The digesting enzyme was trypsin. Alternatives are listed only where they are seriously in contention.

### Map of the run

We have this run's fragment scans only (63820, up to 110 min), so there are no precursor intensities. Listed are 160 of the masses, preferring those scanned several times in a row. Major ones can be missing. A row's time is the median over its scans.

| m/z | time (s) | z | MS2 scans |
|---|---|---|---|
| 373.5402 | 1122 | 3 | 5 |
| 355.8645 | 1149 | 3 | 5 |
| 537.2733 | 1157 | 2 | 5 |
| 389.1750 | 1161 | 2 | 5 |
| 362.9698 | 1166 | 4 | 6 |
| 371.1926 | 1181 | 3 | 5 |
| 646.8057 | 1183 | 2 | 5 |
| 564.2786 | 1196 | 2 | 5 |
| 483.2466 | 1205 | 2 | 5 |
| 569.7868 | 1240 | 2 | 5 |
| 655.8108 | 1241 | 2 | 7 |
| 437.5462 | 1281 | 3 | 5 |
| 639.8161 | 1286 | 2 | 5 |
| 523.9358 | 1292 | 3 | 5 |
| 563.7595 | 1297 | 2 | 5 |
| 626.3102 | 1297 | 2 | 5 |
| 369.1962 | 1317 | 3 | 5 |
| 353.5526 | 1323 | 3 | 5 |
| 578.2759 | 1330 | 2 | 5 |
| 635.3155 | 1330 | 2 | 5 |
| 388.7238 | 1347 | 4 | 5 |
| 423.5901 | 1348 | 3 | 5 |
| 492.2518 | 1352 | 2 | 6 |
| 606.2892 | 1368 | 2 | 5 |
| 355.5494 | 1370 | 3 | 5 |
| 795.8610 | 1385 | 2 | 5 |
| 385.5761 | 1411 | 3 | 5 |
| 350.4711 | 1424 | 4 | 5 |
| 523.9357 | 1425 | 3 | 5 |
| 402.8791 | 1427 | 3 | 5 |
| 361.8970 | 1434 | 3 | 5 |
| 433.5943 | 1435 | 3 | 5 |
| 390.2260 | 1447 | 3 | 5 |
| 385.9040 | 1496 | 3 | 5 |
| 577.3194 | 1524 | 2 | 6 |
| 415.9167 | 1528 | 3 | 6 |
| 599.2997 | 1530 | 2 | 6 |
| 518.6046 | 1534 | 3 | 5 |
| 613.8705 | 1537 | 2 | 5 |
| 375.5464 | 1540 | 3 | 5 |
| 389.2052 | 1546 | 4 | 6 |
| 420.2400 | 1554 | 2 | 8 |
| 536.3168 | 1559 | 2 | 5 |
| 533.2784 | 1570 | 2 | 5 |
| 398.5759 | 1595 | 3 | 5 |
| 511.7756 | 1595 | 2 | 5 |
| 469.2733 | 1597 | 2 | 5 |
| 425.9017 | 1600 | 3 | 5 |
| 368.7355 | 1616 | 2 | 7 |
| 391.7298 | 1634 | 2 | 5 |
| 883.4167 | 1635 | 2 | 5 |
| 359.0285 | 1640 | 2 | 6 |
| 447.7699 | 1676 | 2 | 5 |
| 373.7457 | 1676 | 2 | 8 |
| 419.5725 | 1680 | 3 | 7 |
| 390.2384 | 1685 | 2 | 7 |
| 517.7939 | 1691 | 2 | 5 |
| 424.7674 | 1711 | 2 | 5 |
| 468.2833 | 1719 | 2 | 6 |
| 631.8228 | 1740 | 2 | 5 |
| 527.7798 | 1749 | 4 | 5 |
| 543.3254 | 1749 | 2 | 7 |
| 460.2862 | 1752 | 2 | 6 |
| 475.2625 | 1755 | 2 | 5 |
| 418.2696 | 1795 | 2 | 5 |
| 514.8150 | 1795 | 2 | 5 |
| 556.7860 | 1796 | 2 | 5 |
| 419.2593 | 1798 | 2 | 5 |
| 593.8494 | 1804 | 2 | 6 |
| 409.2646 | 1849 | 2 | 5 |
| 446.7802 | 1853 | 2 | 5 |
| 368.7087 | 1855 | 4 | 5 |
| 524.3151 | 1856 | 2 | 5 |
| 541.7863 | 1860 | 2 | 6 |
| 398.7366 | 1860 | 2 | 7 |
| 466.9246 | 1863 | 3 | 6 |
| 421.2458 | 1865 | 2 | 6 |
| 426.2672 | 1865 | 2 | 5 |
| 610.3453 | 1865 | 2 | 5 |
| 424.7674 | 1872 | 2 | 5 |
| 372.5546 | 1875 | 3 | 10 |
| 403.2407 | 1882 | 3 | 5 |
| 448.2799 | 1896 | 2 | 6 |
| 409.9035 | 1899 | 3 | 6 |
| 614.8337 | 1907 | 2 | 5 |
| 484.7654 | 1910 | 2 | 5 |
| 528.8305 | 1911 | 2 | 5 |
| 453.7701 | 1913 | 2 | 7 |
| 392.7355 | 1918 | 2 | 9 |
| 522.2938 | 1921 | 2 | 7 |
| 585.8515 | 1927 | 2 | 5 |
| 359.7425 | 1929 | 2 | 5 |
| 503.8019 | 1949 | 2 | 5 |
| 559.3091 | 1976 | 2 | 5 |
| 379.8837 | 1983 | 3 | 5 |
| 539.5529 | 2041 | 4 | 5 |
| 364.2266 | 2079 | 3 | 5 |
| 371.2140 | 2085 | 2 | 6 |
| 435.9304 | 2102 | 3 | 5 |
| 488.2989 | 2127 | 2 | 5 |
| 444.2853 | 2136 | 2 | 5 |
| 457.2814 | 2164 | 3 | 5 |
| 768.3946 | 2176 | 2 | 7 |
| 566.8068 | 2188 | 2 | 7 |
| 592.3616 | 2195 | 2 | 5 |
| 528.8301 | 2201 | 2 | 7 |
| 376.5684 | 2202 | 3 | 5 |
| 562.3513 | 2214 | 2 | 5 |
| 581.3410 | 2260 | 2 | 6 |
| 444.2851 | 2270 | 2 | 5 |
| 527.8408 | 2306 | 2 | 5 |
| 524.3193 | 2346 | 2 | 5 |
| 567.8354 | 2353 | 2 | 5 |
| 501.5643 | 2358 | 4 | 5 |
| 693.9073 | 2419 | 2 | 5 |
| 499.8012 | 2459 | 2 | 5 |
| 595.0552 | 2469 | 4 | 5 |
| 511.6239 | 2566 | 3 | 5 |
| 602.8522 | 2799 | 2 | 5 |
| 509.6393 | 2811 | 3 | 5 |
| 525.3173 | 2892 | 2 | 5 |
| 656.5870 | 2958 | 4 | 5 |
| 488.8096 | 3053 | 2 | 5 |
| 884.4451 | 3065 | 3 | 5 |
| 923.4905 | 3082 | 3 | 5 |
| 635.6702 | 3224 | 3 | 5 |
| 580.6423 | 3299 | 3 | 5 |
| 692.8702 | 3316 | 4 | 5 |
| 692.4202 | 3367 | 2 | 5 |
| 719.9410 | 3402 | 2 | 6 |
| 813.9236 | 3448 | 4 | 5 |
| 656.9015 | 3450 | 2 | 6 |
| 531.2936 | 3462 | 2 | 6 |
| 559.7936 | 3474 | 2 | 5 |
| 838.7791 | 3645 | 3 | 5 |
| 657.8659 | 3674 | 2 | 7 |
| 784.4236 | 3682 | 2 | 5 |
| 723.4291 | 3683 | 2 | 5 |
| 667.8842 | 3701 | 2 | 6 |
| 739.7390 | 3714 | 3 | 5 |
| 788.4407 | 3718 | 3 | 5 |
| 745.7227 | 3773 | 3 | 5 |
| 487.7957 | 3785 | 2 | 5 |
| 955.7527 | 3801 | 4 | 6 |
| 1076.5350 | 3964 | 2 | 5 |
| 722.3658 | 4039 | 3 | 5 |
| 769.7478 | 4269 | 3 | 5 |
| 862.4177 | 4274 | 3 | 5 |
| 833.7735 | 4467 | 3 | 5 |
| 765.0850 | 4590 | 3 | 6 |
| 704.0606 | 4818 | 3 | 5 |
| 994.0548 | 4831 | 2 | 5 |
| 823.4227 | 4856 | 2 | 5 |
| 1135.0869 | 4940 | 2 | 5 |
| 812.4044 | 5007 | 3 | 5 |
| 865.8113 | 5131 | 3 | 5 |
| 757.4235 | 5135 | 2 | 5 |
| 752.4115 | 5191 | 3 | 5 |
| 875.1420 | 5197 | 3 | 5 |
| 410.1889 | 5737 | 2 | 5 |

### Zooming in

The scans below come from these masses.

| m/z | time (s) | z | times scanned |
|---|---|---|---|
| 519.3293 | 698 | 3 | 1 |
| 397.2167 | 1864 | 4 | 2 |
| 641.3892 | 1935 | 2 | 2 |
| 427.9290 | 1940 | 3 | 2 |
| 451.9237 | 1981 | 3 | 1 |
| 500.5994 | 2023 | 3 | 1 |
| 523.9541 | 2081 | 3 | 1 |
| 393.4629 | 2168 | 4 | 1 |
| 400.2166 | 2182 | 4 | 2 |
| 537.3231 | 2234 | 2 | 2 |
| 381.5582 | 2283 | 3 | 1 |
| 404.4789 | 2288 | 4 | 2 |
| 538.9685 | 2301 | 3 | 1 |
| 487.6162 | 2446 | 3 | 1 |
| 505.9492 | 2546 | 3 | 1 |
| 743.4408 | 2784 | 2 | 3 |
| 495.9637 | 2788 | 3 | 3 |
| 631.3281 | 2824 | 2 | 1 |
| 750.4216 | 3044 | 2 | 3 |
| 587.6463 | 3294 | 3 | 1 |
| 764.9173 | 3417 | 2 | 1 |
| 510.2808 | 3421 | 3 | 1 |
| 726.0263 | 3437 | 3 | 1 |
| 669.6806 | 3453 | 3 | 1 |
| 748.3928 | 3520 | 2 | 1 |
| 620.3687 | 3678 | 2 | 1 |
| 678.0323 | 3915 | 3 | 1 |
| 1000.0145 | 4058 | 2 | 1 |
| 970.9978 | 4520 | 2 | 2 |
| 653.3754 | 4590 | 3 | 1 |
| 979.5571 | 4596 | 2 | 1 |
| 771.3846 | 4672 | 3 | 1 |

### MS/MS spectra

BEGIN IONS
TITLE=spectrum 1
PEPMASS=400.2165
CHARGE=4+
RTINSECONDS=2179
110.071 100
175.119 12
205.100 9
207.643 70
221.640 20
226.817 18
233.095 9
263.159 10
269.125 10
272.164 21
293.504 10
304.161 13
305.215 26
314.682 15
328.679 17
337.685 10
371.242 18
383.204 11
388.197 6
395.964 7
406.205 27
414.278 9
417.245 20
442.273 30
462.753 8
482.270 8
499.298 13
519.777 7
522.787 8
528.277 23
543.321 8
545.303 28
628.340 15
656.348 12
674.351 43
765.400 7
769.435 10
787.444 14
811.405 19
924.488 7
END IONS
Best match: [+304.2071]-HTMIHEQIT[+27.9949]R
Reliability: probable
Peaks accounted for:
110.071,immonium H
175.119,y1
205.100,internal TM-CO
221.640,b1++
233.095,internal TM
263.159,b2-H2O++
272.164,b2++
304.161,y2
305.215,whole tag
328.679,b3-H2O++
337.685,b3++
395.964,p-NH3++++
406.205,y6++
414.278,a1
417.245,y3
442.273,b1
462.753,b5++
543.321,b2
545.303,y4
656.348,b3-H2O
769.435,b4-H2O
787.444,b4
811.405,y6

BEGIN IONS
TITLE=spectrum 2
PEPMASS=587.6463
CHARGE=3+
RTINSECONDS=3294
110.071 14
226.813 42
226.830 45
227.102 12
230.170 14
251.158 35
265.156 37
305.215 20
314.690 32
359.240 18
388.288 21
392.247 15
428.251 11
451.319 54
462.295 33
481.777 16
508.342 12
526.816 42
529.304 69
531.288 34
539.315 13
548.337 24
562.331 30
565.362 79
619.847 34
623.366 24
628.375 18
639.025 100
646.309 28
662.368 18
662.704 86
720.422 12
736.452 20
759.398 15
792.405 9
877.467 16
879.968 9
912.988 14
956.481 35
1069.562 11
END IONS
Best match: [+304.2071]-SHVINM[+15.9949]LDGDALR
Reliability: secure
Peaks accounted for:
110.071,immonium H
265.156,b2++
305.215,whole tag
314.690,b3++
359.240,y3
392.247,b1
428.251,b5++
529.304,b2
531.288,y5
628.375,b3
646.309,y6
759.398,y7
956.481,y9-CH4SO
1069.562,y10-CH4SO

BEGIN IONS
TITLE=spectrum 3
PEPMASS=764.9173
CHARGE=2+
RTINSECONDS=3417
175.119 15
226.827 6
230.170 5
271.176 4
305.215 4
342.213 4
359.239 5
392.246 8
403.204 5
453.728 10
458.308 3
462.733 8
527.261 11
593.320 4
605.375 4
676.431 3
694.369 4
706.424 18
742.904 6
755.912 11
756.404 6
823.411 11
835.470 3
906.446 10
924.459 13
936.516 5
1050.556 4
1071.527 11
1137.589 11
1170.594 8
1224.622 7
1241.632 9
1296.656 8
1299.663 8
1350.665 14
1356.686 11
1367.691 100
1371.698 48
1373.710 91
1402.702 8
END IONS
Best match: [+304.2071]-SSNTETFVAIR
Reliability: secure
Peaks accounted for:
175.119,y1
271.176,y2-NH3
305.215,whole tag
342.213,y3-NH3
359.239,y3
392.246,b1
458.308,y4
593.320,b3
605.375,y5
694.369,b4
706.424,y6
755.912,p-H2O++
756.404,p-NH3++
823.411,b5
835.470,y7
906.446,b6-H2O
924.459,b6
936.516,y8
1050.556,y9
1071.527,b7
1137.589,y10
1170.594,b8
1241.632,b9

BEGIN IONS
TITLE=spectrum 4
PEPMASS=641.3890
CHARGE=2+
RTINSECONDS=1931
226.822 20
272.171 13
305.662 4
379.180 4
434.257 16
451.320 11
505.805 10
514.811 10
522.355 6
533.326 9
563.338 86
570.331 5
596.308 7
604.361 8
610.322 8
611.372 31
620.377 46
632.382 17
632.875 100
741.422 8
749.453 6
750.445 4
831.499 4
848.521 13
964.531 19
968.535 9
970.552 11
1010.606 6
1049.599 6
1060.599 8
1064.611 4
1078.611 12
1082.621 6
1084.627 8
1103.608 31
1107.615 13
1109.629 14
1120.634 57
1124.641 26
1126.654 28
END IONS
Best match: [+304.2071]-EVAHLRPR
Reliability: secure
Peaks accounted for:
272.171,y2
434.257,b1
505.805,b6++
533.326,b2
604.361,b3
632.382,p-H2O++
632.875,p-NH3++
741.422,b4
749.453,y6
831.499,y7-NH3
848.521,y7
1010.606,b6

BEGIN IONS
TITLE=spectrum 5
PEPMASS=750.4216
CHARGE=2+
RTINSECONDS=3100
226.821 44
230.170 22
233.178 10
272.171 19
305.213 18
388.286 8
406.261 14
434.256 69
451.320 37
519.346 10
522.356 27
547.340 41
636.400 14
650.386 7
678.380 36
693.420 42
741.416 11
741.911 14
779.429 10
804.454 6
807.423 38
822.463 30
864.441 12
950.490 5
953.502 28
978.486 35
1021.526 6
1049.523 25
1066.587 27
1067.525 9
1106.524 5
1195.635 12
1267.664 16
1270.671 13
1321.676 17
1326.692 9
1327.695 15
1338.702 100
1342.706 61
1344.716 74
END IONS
Best match: [+304.2071]-ELMEGNAK[+304.2071]
Reliability: secure
Peaks accounted for:
305.213,whole tag
406.261,a1
434.256,b1
451.320,y1
519.346,a2
522.356,y2
547.340,b2
636.400,y3
650.386,a3
678.380,b3
693.420,y4
741.416,p-H2O++
741.911,p-NH3++
779.429,a4
804.454,y5-H2O
807.423,b4
822.463,y5
864.441,b5
950.490,a6
953.502,y6
978.486,b6
1021.526,a7
1049.523,b7
1066.587,y7

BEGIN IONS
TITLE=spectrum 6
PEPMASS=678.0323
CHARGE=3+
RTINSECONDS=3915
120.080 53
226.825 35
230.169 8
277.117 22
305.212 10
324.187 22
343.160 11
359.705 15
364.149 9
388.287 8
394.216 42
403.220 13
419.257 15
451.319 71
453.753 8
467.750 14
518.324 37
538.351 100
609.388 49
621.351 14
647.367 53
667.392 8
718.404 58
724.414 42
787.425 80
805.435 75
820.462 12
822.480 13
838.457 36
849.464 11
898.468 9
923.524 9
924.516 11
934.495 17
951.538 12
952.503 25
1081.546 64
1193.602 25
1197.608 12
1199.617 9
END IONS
Best match: [+304.2071]-NVEASFELNDASK[+304.2071]
Reliability: secure
Peaks accounted for:
120.080,immonium F
277.117,internal FE
305.212,whole tag
343.160,internal LND
364.149,internal SFE
419.257,b1
451.319,y1
518.324,b2
538.351,y2
609.388,y3
647.367,b3
718.404,b4
724.414,y4
787.425,b5-H2O
805.435,b5
838.457,y5
934.495,b6-H2O
951.538,y6
952.503,b6
1081.546,b7

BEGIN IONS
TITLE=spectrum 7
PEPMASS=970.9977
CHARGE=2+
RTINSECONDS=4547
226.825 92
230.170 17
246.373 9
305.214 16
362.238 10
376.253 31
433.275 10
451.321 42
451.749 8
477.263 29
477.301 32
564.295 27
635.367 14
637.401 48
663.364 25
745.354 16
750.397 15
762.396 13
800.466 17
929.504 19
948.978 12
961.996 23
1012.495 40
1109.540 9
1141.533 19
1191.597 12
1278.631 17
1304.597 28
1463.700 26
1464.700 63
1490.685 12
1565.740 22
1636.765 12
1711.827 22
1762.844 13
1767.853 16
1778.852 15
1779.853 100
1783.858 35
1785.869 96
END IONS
Best match: [+304.2071]-GDSVSFDEYWK[+304.2071]
Reliability: secure
Peaks accounted for:
305.214,whole tag
362.238,b1
451.321,y1
477.263,b2
564.295,b3
635.367,a4
637.401,y2
663.364,b4
750.397,b5
800.466,y3
929.504,y4
961.996,p-H2O++
1012.495,b7
1141.533,b8
1191.597,y6
1278.631,y7
1304.597,b9
1490.685,b10

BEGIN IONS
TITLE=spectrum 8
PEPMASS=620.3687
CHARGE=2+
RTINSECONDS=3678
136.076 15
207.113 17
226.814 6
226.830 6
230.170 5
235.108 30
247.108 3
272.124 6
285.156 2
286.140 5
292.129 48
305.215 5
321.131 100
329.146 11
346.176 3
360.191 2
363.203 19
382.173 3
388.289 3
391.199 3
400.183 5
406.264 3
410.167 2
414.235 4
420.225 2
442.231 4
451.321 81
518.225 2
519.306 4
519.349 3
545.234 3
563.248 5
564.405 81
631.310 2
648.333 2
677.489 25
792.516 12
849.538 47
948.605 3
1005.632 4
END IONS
Best match: YAGVGDIIK[+304.2071]
Reliability: secure
Peaks accounted for:
136.076,immonium Y
207.113,a2
235.108,b2
272.124,internal VGD
285.156,internal AGVG
286.140,internal GDI
292.129,b3
305.215,whole tag
329.146,internal GVGD
363.203,a4
391.199,b4
451.321,y1
545.234,b6-H2O
563.248,b6
564.405,y2
677.489,y3
792.516,y4
849.538,y5
948.605,y6
1005.632,y7

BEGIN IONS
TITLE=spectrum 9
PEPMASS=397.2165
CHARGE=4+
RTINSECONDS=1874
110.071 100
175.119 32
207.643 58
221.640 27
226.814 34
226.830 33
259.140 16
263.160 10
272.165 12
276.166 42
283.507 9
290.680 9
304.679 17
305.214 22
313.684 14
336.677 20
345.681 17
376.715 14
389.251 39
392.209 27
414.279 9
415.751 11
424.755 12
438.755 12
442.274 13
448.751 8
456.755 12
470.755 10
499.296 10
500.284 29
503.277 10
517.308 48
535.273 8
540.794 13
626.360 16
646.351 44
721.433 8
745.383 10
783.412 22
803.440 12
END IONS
Against scan 1, this peptide measures about 12.00 Da lighter. Shared peaks include scan 1's b1, b1++, b2++ and y1.
Best match: [+304.2071]-HTM[+15.9949]IHEQITR
Reliability: secure
Peaks accounted for:
110.071,immonium H
175.119,y1
221.640,b1++
259.140,y2-NH3
263.160,b2-H2O++
272.165,b2++
276.166,y2
305.214,whole tag
336.677,b3-H2O++
345.681,b3++
389.251,y3
392.209,y6++
414.279,a1
442.274,b1
448.751,y7++
470.755,b5++
499.296,y4-H2O
500.284,y4-NH3
517.308,y4
535.273,b6++
626.360,b3-CH4SO
646.351,y5
783.412,y6
803.440,b4

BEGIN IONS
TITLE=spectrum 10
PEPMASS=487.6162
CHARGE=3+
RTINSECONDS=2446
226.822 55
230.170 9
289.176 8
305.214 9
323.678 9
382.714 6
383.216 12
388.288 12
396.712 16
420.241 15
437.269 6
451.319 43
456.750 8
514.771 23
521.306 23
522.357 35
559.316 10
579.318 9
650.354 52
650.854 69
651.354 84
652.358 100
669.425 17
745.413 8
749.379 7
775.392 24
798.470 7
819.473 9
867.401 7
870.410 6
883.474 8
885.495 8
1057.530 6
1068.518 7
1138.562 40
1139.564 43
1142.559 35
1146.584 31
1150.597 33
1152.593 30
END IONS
Best match: [+304.2071]-DRSEFAK[+304.2071]
Reliability: secure
Peaks accounted for:
305.214,whole tag
323.678,b3-NH3++
396.712,b4++
420.241,b1
451.319,y1
521.306,y6++
522.357,y2
559.316,b2-NH3
669.425,y3
775.392,b4-NH3
798.470,y4
885.495,y5

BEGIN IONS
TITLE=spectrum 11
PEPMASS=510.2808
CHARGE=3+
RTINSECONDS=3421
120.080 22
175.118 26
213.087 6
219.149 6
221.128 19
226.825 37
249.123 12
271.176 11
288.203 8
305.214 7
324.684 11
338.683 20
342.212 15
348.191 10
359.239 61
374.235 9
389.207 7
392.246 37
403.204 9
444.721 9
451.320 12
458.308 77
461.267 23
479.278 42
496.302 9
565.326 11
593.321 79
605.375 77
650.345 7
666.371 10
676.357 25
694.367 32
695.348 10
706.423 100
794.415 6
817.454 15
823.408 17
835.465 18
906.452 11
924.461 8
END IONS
Same neutral mass as scan 3, at another charge and at about the same time. Shared peaks include scan 3's b5, b6, y1, y3, y4, y5, y6 and y7.
Best match: [+304.2071]-SSNTETFVAIR
Reliability: secure
Peaks accounted for:
120.080,immonium F
175.118,y1
221.128,internal TF-CO
249.123,internal TF
271.176,y2-NH3
288.203,y2
305.214,whole tag
342.212,y3-NH3
348.191,internal TFV
359.239,y3
392.246,b1
458.308,y4
461.267,b2-H2O
479.278,b2
565.326,a3
593.321,b3
605.375,y5
666.371,a4
676.357,b4-H2O
694.367,b4
706.423,y6
817.454,y7-H2O
823.408,b5
835.465,y7
906.452,b6-H2O
924.461,b6

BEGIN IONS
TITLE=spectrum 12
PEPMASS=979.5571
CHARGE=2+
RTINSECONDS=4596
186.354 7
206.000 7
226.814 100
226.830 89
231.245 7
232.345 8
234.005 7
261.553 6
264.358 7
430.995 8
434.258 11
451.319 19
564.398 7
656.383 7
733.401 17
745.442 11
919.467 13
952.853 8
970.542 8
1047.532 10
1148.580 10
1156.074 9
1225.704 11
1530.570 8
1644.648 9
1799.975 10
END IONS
Best match: [+304.2071]-EIADADGATFVLK[+304.2071]
Reliability: secure
Peaks accounted for:
434.258,b1
451.319,y1
564.398,y2
733.401,b4
919.467,b6
970.542,p-H2O++
1047.532,b8
1148.580,b9
1225.704,y9

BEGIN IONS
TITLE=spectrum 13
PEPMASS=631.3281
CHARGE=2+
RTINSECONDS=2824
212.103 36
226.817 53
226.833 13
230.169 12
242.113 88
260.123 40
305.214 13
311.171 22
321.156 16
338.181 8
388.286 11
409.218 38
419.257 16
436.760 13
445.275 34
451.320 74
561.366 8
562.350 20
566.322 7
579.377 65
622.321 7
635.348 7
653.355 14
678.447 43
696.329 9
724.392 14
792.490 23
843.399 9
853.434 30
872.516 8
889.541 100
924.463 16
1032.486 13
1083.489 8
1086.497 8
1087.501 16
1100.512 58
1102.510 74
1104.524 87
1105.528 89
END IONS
Best match: [+304.2071]-NFSAEAYR
Reliability: secure
Peaks accounted for:
305.214,whole tag
321.156,y2-NH3
338.181,y2
409.218,y3
419.257,b1
566.322,b2
622.321,p-H2O++
635.348,b3-H2O
653.355,b3
696.329,y6
724.392,b4
843.399,y7
853.434,b5
924.463,b6

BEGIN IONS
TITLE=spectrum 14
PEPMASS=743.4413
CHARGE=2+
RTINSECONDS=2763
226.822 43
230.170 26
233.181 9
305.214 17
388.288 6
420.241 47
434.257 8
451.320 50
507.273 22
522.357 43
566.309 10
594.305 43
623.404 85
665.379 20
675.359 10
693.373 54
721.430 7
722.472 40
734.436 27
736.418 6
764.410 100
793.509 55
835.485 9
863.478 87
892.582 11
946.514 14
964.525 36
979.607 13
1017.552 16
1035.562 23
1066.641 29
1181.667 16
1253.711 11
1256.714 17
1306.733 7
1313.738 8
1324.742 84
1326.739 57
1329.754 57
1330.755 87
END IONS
Best match: [+304.2071]-DSSVAVTAK[+304.2071]
Reliability: secure
Peaks accounted for:
305.214,whole tag
420.241,b1
451.320,y1
507.273,b2
522.357,y2
566.309,a3
594.305,b3
623.404,y3
665.379,a4
675.359,b4-H2O
693.373,b4
722.472,y4
734.436,p-H2O++
736.418,a5
764.410,b5
793.509,y5
835.485,a6
863.478,b6
892.582,y6
946.514,b7-H2O
964.525,b7
979.607,y7
1017.552,b8-H2O
1035.562,b8
1066.641,y8

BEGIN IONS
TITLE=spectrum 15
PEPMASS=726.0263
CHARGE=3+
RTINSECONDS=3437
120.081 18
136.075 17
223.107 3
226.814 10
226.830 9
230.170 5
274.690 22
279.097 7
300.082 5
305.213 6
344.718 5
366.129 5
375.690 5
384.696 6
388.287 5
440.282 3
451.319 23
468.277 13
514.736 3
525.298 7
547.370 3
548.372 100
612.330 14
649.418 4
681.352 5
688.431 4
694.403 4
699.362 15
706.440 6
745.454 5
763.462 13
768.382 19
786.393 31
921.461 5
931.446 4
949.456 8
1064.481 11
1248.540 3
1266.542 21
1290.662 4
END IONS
Best match: [+304.2071]-YGSSSYDSDFGGTPK[+304.2071]
Reliability: secure
Peaks accounted for:
120.081,immonium F
136.075,immonium Y
274.690,y2++
279.097,internal YD
305.213,whole tag
344.718,y4-H2O++
366.129,internal SYD
440.282,a1
451.319,y1
468.277,b1
525.298,b2
548.372,y2
612.330,b3
649.418,y3
681.352,b4-H2O
688.431,y4-H2O
699.362,b4
706.440,y4
745.454,y5-H2O
763.462,y5
768.382,b5-H2O
786.393,b5
921.461,a6
931.446,b6-H2O
949.456,b6
1064.481,b7
1248.540,b9-H2O
1266.542,b9

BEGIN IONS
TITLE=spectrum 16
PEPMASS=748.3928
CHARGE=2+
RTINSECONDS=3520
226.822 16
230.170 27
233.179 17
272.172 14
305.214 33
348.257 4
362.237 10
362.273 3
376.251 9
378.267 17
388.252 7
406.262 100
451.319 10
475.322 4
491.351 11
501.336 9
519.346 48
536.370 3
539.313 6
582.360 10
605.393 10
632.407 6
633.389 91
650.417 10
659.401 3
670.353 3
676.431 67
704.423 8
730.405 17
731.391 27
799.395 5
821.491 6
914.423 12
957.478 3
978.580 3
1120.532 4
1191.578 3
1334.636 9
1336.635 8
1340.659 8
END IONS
Best match: [+304.2071]-AYMEDMK[+304.2071]
Reliability: probable
Peaks accounted for:
305.214,whole tag
348.257,a1
376.251,b1
451.319,y1
539.313,b2
582.360,y2
670.353,b3
799.395,b4
914.423,b5
1120.532,y6

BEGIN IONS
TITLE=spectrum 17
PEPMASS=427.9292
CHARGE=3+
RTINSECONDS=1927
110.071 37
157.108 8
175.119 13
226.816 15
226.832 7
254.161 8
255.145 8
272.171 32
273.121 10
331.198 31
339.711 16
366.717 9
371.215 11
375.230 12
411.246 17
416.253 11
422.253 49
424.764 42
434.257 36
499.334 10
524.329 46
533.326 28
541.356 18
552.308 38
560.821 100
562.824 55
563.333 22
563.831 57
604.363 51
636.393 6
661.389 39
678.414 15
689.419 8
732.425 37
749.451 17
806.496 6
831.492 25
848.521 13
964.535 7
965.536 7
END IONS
The same neutral mass as scan 4, at another charge and at about the same time. Shared peaks include that scan's b1, b2, b3, y2, y6 and y7.
Best match: [+304.2071]-EVAHLRPR
Reliability: secure
Peaks accounted for:
110.071,immonium H
157.108,y1-H2O
175.119,y1
254.161,y2-H2O
255.145,y2-NH3
272.171,y2
331.198,y5-NH3++
339.711,y5++
366.717,y6-NH3++
371.215,b4++
375.230,y6++
411.246,y3-NH3
416.253,y7-NH3++
422.253,p-NH3+++
424.764,y7++
434.257,b1
524.329,y4-NH3
533.326,b2
541.356,y4
604.363,b3
661.389,y5-NH3
678.414,y5
732.425,y6-NH3
749.451,y6
831.492,y7-NH3
848.521,y7

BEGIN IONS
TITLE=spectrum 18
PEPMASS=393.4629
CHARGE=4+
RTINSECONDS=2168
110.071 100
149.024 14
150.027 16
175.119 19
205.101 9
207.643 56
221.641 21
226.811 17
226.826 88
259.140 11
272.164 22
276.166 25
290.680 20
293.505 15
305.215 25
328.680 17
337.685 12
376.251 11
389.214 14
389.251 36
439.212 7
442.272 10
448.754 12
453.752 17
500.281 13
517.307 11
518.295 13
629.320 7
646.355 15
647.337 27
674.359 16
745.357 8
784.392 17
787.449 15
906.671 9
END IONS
Compared with scan 9, the neutral mass is about 15.01 Da lighter. Shared peaks include that scan's b1, b1++, b2++, y1, y2 and y3.
Best match: [+304.2071]-HTMIHEQ[+0.9840]ITR
Reliability: secure
Peaks accounted for:
110.071,immonium H
175.119,y1
221.641,b1++
259.140,y2-NH3
272.164,b2++
276.166,y2
305.215,whole tag
328.680,b3-H2O++
337.685,b3++
389.251,y3
442.272,b1
453.752,b5-H2O++
500.281,y4-H2O
518.295,y4
629.320,y5-H2O
647.337,y5
674.359,b3
784.392,y6
787.449,b4

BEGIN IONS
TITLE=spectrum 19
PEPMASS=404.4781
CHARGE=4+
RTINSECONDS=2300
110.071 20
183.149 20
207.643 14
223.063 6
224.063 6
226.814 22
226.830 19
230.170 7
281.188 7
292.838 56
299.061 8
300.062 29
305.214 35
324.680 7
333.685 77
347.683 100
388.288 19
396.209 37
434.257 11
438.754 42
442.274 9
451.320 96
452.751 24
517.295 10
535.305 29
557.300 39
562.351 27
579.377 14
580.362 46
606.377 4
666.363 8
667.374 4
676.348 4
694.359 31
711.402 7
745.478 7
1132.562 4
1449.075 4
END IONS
Best match: [+304.2071]-HDHPIMEK[+304.2071]
Reliability: secure
Peaks accounted for:
110.071,immonium H
305.214,whole tag
347.683,b3++
396.209,b4++
442.274,b1
451.320,y1
452.751,b5++
557.300,b2
562.351,y2-H2O
580.362,y2
666.363,a3
676.348,b3-H2O
694.359,b3
711.402,y3

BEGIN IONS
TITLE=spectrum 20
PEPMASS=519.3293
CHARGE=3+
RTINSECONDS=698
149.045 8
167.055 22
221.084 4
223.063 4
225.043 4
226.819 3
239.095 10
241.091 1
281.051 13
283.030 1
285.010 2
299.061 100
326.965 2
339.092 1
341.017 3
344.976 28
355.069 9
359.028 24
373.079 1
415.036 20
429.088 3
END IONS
Best match: no reliable match

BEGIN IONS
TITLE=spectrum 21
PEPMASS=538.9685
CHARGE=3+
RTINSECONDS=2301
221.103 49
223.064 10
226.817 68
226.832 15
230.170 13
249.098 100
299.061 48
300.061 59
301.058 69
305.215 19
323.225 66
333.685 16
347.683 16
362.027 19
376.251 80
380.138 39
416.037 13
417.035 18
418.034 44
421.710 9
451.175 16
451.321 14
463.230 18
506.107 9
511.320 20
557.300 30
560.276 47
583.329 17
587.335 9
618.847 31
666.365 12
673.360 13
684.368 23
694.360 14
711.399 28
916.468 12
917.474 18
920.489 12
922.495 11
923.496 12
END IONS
The same neutral mass as scan 19, in a different charge state and at about the same time. The peaks in common include scan 19's b2, b3, b3++, y1 and y3.
Best match: [+304.2071]-HDHPIMEK[+304.2071]
Reliability: favoured
Peaks accounted for:
305.215,whole tag
347.683,b3++
451.321,y1
557.300,b2
666.365,a3
694.360,b3
711.399,y3

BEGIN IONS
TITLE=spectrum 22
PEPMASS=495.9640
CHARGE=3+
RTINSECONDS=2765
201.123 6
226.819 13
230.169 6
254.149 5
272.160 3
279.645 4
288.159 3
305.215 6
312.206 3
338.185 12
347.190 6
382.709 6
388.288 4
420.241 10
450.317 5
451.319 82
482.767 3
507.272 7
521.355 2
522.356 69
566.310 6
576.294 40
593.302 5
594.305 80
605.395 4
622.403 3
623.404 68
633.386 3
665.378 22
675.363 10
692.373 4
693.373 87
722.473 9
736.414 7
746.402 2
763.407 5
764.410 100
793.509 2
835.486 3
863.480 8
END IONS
Same neutral mass as scan 14, in a different charge state and at about the same time. The peaks in common include scan 14's b4, b5, b6, y1, y2, y3, y4 and y5.
Best match: [+304.2071]-DSSVAVTAK[+304.2071]
Reliability: secure
Peaks accounted for:
201.123,internal VT
254.149,internal AVT-H2O
272.160,internal AVT
305.215,whole tag
312.206,y3++
420.241,b1
451.319,y1
507.272,b2
522.356,y2
566.310,a3
576.294,b3-H2O
594.305,b3
605.395,y3-H2O
623.404,y3
665.378,a4
675.363,b4-H2O
693.373,b4
722.473,y4
736.414,a5
746.402,b5-H2O
764.410,b5
793.509,y5
835.486,a6
863.480,b6

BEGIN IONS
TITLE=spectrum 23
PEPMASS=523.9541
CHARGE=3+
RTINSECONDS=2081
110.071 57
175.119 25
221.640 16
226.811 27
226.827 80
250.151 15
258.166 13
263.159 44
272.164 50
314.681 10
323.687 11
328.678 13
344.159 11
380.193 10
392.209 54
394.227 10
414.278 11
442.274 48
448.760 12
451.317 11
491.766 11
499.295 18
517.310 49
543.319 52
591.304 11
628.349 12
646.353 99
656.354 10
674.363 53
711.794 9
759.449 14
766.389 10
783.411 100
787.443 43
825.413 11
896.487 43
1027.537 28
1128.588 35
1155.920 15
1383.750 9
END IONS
Compared with scan 18, the neutral mass is about 0.98 Da lighter. Shared peaks include that scan's b1, b1++, b2++, b3, b4 and y1. Moved by the same mass: that scan's y4 to 517.310, y5 to 646.353, y6 to 783.411.
Best match: [+304.2071]-HTMIHEQITR
Reliability: secure
Peaks accounted for:
110.071,immonium H
175.119,y1
221.640,b1++
250.151,y4-H2O++
263.159,b2-H2O++
272.164,b2++
328.678,b3-H2O++
380.193,internal IHE
392.209,y6++
394.227,b4++
414.278,a1
442.274,b1
499.295,y4-H2O
517.310,y4
543.319,b2
591.304,b7++
646.353,y5
656.354,b3-H2O
674.363,b3
759.449,a4
766.389,y6-NH3
783.411,y6
787.443,b4
896.487,y7
1027.537,y8
1128.588,y9

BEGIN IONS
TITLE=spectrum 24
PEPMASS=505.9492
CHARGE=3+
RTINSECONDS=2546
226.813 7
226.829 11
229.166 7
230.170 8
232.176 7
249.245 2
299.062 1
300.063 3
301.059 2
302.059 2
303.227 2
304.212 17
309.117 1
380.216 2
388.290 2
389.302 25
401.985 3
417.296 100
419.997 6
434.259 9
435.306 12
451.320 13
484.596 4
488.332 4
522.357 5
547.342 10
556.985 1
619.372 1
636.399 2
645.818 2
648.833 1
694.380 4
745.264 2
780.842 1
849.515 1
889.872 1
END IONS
Compared with scan 5, this peptide measures about 16.00 Da heavier. Recurring here: scan 5's b1, b2, y1, y2 and y3. Shifted by that mass: scan 5's b3 to 694.380.
Best match: [+304.2071]-ELM[+15.9949]EGNAK[+304.2071]
Reliability: secure
Peaks accounted for:
434.259,b1
451.320,y1
522.357,y2
547.342,b2
619.372,y3-NH3
636.399,y3
694.380,b3

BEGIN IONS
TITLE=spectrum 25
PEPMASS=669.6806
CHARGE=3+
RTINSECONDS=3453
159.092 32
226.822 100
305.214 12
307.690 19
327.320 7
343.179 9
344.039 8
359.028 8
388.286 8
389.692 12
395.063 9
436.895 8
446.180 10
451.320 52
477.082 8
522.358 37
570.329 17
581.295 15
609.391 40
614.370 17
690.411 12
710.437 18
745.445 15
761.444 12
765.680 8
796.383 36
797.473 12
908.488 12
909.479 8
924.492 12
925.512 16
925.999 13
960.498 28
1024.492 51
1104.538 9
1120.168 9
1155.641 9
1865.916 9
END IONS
Best match: [+304.2071]-M[+15.9949]ESQIDWSTSAK[+304.2071]
Reliability: secure
Peaks accounted for:
159.092,immonium W
305.214,whole tag
451.320,y1
522.358,y2
581.295,b2
609.391,y3
710.437,y4
796.383,b4
797.473,y5
960.498,b6-CH4SO
1024.492,b6

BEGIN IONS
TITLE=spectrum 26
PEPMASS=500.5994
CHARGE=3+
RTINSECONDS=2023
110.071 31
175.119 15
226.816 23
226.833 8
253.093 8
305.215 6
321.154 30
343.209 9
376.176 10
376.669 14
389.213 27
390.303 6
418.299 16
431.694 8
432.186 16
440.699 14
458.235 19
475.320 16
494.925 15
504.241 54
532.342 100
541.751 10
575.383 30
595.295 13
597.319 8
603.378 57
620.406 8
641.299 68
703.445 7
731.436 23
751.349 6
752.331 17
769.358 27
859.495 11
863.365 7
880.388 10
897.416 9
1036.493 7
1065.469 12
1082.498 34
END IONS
Best match: [+304.2071]-LGGAQQHDS[+27.9949]VR
Reliability: probable
Peaks accounted for:
110.071,immonium H
175.119,y1
253.093,internal HD
305.215,whole tag
321.154,y5++
376.176,y6-H2O++
376.669,y6-NH3++
389.213,y3
390.303,a1
418.299,b1
440.699,y7-NH3++
475.320,b2
494.925,p-NH3+++
504.241,y4
532.342,b3
541.751,y10++
575.383,a4
603.378,b4
641.299,y5
703.445,a5
731.436,b5
751.349,y6-H2O
752.331,y6-NH3
769.358,y6
859.495,b6
880.388,y7-NH3
897.416,y7
1065.469,y10-NH3
1082.498,y10

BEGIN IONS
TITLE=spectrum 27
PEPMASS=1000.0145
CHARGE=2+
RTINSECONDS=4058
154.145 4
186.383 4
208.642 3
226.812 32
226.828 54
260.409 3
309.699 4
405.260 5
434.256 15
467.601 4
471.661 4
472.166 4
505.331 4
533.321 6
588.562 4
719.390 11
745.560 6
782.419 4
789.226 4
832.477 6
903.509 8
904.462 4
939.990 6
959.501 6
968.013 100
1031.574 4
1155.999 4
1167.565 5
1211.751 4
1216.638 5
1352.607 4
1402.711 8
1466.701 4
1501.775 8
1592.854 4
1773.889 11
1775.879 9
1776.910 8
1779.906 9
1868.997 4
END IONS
Best match: [+304.2071]-EVGELAQGGAFGSIM[+15.9949]GR
Reliability: probable
Peaks accounted for:
434.256,b1
505.331,a2
533.321,b2
719.390,b4
832.477,b5
903.509,b6
904.462,y10-CH4SO
968.013,p-CH4SO++
1031.574,b7
1167.565,y12
1216.638,b10
1402.711,b12-H2O
1466.701,y15
1501.775,y16-CH4SO

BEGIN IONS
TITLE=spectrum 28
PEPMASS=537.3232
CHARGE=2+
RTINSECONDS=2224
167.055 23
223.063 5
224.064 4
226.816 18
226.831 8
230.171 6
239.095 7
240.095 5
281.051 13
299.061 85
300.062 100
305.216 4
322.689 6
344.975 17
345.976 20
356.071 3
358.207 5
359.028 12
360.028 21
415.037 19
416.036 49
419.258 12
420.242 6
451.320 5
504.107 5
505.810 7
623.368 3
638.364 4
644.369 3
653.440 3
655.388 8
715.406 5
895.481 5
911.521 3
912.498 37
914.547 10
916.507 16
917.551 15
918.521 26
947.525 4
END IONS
Best match: [+304.2071]-NPQALAR
Reliability: uncertain
Peaks accounted for:
305.216,whole tag
419.258,b1
638.364,y6-NH3
644.369,b3
655.388,y6
715.406,b4

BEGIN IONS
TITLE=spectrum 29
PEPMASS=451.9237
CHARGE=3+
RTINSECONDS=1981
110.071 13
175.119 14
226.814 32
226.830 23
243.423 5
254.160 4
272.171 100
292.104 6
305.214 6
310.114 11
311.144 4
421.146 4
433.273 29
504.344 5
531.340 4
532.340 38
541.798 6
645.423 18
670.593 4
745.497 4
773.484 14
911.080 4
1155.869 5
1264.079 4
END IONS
Best match: [+304.2071]-QVLQHGDPR
Reliability: secure
Peaks accounted for:
110.071,immonium H
175.119,y1
254.160,y2-H2O
272.171,y2
305.214,whole tag
310.114,internal HGD
433.273,b1
504.344,a2
532.340,b2
541.798,b7++
645.423,b3
773.484,b4

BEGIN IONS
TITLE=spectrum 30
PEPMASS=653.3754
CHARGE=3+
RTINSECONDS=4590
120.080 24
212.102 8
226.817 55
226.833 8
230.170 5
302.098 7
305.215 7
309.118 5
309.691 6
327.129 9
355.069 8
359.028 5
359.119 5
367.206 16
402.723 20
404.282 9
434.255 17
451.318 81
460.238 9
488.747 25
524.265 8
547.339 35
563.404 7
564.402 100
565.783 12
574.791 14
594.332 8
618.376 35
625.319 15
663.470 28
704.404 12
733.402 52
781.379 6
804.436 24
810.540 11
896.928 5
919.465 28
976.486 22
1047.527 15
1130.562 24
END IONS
The same neutral mass as scan 12, in a different charge state and at about the same time. The peaks in common include scan 12's b1, b4, b6, b8, y1 and y2.
Best match: [+304.2071]-EIADADGATFVLK[+304.2071]
Reliability: secure
Peaks accounted for:
120.080,immonium F
302.098,internal DAD
305.215,whole tag
359.119,internal DADG
434.255,b1
451.318,y1
547.339,b2
564.402,y2
618.376,b3
663.470,y3
733.402,b4
804.436,b5
810.540,y4
919.465,b6
976.486,b7
1047.527,b8
1130.562,b9-H2O

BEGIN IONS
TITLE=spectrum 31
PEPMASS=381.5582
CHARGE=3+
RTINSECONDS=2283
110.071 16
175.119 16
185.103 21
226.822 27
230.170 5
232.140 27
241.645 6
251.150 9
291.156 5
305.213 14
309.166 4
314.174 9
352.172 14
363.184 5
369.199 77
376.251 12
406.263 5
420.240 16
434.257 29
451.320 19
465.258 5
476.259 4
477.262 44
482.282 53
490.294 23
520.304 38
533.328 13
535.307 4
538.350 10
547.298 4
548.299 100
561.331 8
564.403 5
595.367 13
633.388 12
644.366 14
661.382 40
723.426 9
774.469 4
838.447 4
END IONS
Best match: [+304.2071]-DGALLHGR
Reliability: secure
Peaks accounted for:
110.071,immonium H
175.119,y1
185.103,y3++
232.140,y2
241.645,y4++
251.150,internal LH
305.213,whole tag
352.172,y3-NH3
369.199,y3
420.240,b1
465.258,y4-NH3
477.262,b2
482.282,y4
520.304,a3
548.299,b3
595.367,y5
633.388,a4
661.382,b4
723.426,y7
774.469,b5

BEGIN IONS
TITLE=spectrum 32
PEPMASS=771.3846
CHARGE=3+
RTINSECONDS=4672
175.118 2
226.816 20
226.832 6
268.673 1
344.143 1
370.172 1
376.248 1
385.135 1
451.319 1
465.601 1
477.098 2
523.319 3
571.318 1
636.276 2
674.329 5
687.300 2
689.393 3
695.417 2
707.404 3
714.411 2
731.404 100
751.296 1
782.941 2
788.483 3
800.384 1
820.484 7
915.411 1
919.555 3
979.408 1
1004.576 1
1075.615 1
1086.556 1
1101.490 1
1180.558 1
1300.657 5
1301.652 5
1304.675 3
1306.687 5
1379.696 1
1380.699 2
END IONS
Best match: [+304.2071]-FAPSLVVEDADIDEGM[+15.9949]QR
Reliability: probable
Peaks accounted for:
175.118,y1
523.319,b2
636.276,y5
687.300,y6-CH4SO
689.393,b4-H2O
707.404,b4
751.296,y6
800.384,y7-CH4SO
820.484,b5
915.411,y8-CH4SO
919.555,b6
979.408,y8

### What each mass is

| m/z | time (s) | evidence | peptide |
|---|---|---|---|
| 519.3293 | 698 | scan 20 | unknown |
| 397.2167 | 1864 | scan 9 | [+304.2071]-HTM[+15.9949]IHEQITR |
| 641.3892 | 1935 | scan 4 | [+304.2071]-EVAHLRPR |
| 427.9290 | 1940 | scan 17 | [+304.2071]-EVAHLRPR |
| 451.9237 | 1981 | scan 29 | [+304.2071]-QVLQHGDPR |
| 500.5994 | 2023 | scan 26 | [+304.2071]-LGGAQQHDS[+27.9949]VR |
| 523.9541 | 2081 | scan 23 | [+304.2071]-HTMIHEQITR |
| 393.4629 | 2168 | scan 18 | [+304.2071]-HTMIHEQ[+0.9840]ITR |
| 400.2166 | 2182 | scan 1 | [+304.2071]-HTMIHEQIT[+27.9949]R |
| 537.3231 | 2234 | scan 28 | [+304.2071]-NPQALAR (only a guess) |
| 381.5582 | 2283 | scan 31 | [+304.2071]-DGALLHGR |
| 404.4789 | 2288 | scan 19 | [+304.2071]-HDHPIMEK[+304.2071] |
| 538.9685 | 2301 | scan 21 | [+304.2071]-HDHPIMEK[+304.2071] (uncertain) |
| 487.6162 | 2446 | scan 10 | [+304.2071]-DRSEFAK[+304.2071] |
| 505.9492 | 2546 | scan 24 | [+304.2071]-ELM[+15.9949]EGNAK[+304.2071] |
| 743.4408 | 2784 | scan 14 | [+304.2071]-DSSVAVTAK[+304.2071] |
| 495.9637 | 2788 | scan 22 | [+304.2071]-DSSVAVTAK[+304.2071] |
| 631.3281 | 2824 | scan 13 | [+304.2071]-NFSAEAYR |
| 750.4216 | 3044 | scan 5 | [+304.2071]-ELMEGNAK[+304.2071] |
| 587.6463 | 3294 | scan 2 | [+304.2071]-SHVINM[+15.9949]LDGDALR |
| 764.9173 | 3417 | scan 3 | [+304.2071]-SSNTETFVAIR |
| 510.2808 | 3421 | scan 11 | [+304.2071]-SSNTETFVAIR |
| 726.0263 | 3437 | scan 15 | [+304.2071]-YGSSSYDSDFGGTPK[+304.2071] |
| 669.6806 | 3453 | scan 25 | [+304.2071]-M[+15.9949]ESQIDWSTSAK[+304.2071] |
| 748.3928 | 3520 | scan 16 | [+304.2071]-AYMEDMK[+304.2071] |
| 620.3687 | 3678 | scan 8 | YAGVGDIIK[+304.2071] |
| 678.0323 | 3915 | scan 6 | [+304.2071]-NVEASFELNDASK[+304.2071] |
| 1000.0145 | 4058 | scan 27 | [+304.2071]-EVGELAQGGAFGSIM[+15.9949]GR |
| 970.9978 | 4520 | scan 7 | [+304.2071]-GDSVSFDEYWK[+304.2071] |
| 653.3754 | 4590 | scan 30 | [+304.2071]-EIADADGATFVLK[+304.2071] |
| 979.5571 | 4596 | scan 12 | [+304.2071]-EIADADGATFVLK[+304.2071] |
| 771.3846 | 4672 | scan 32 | [+304.2071]-FAPSLVVEDADIDEGM[+15.9949]QR |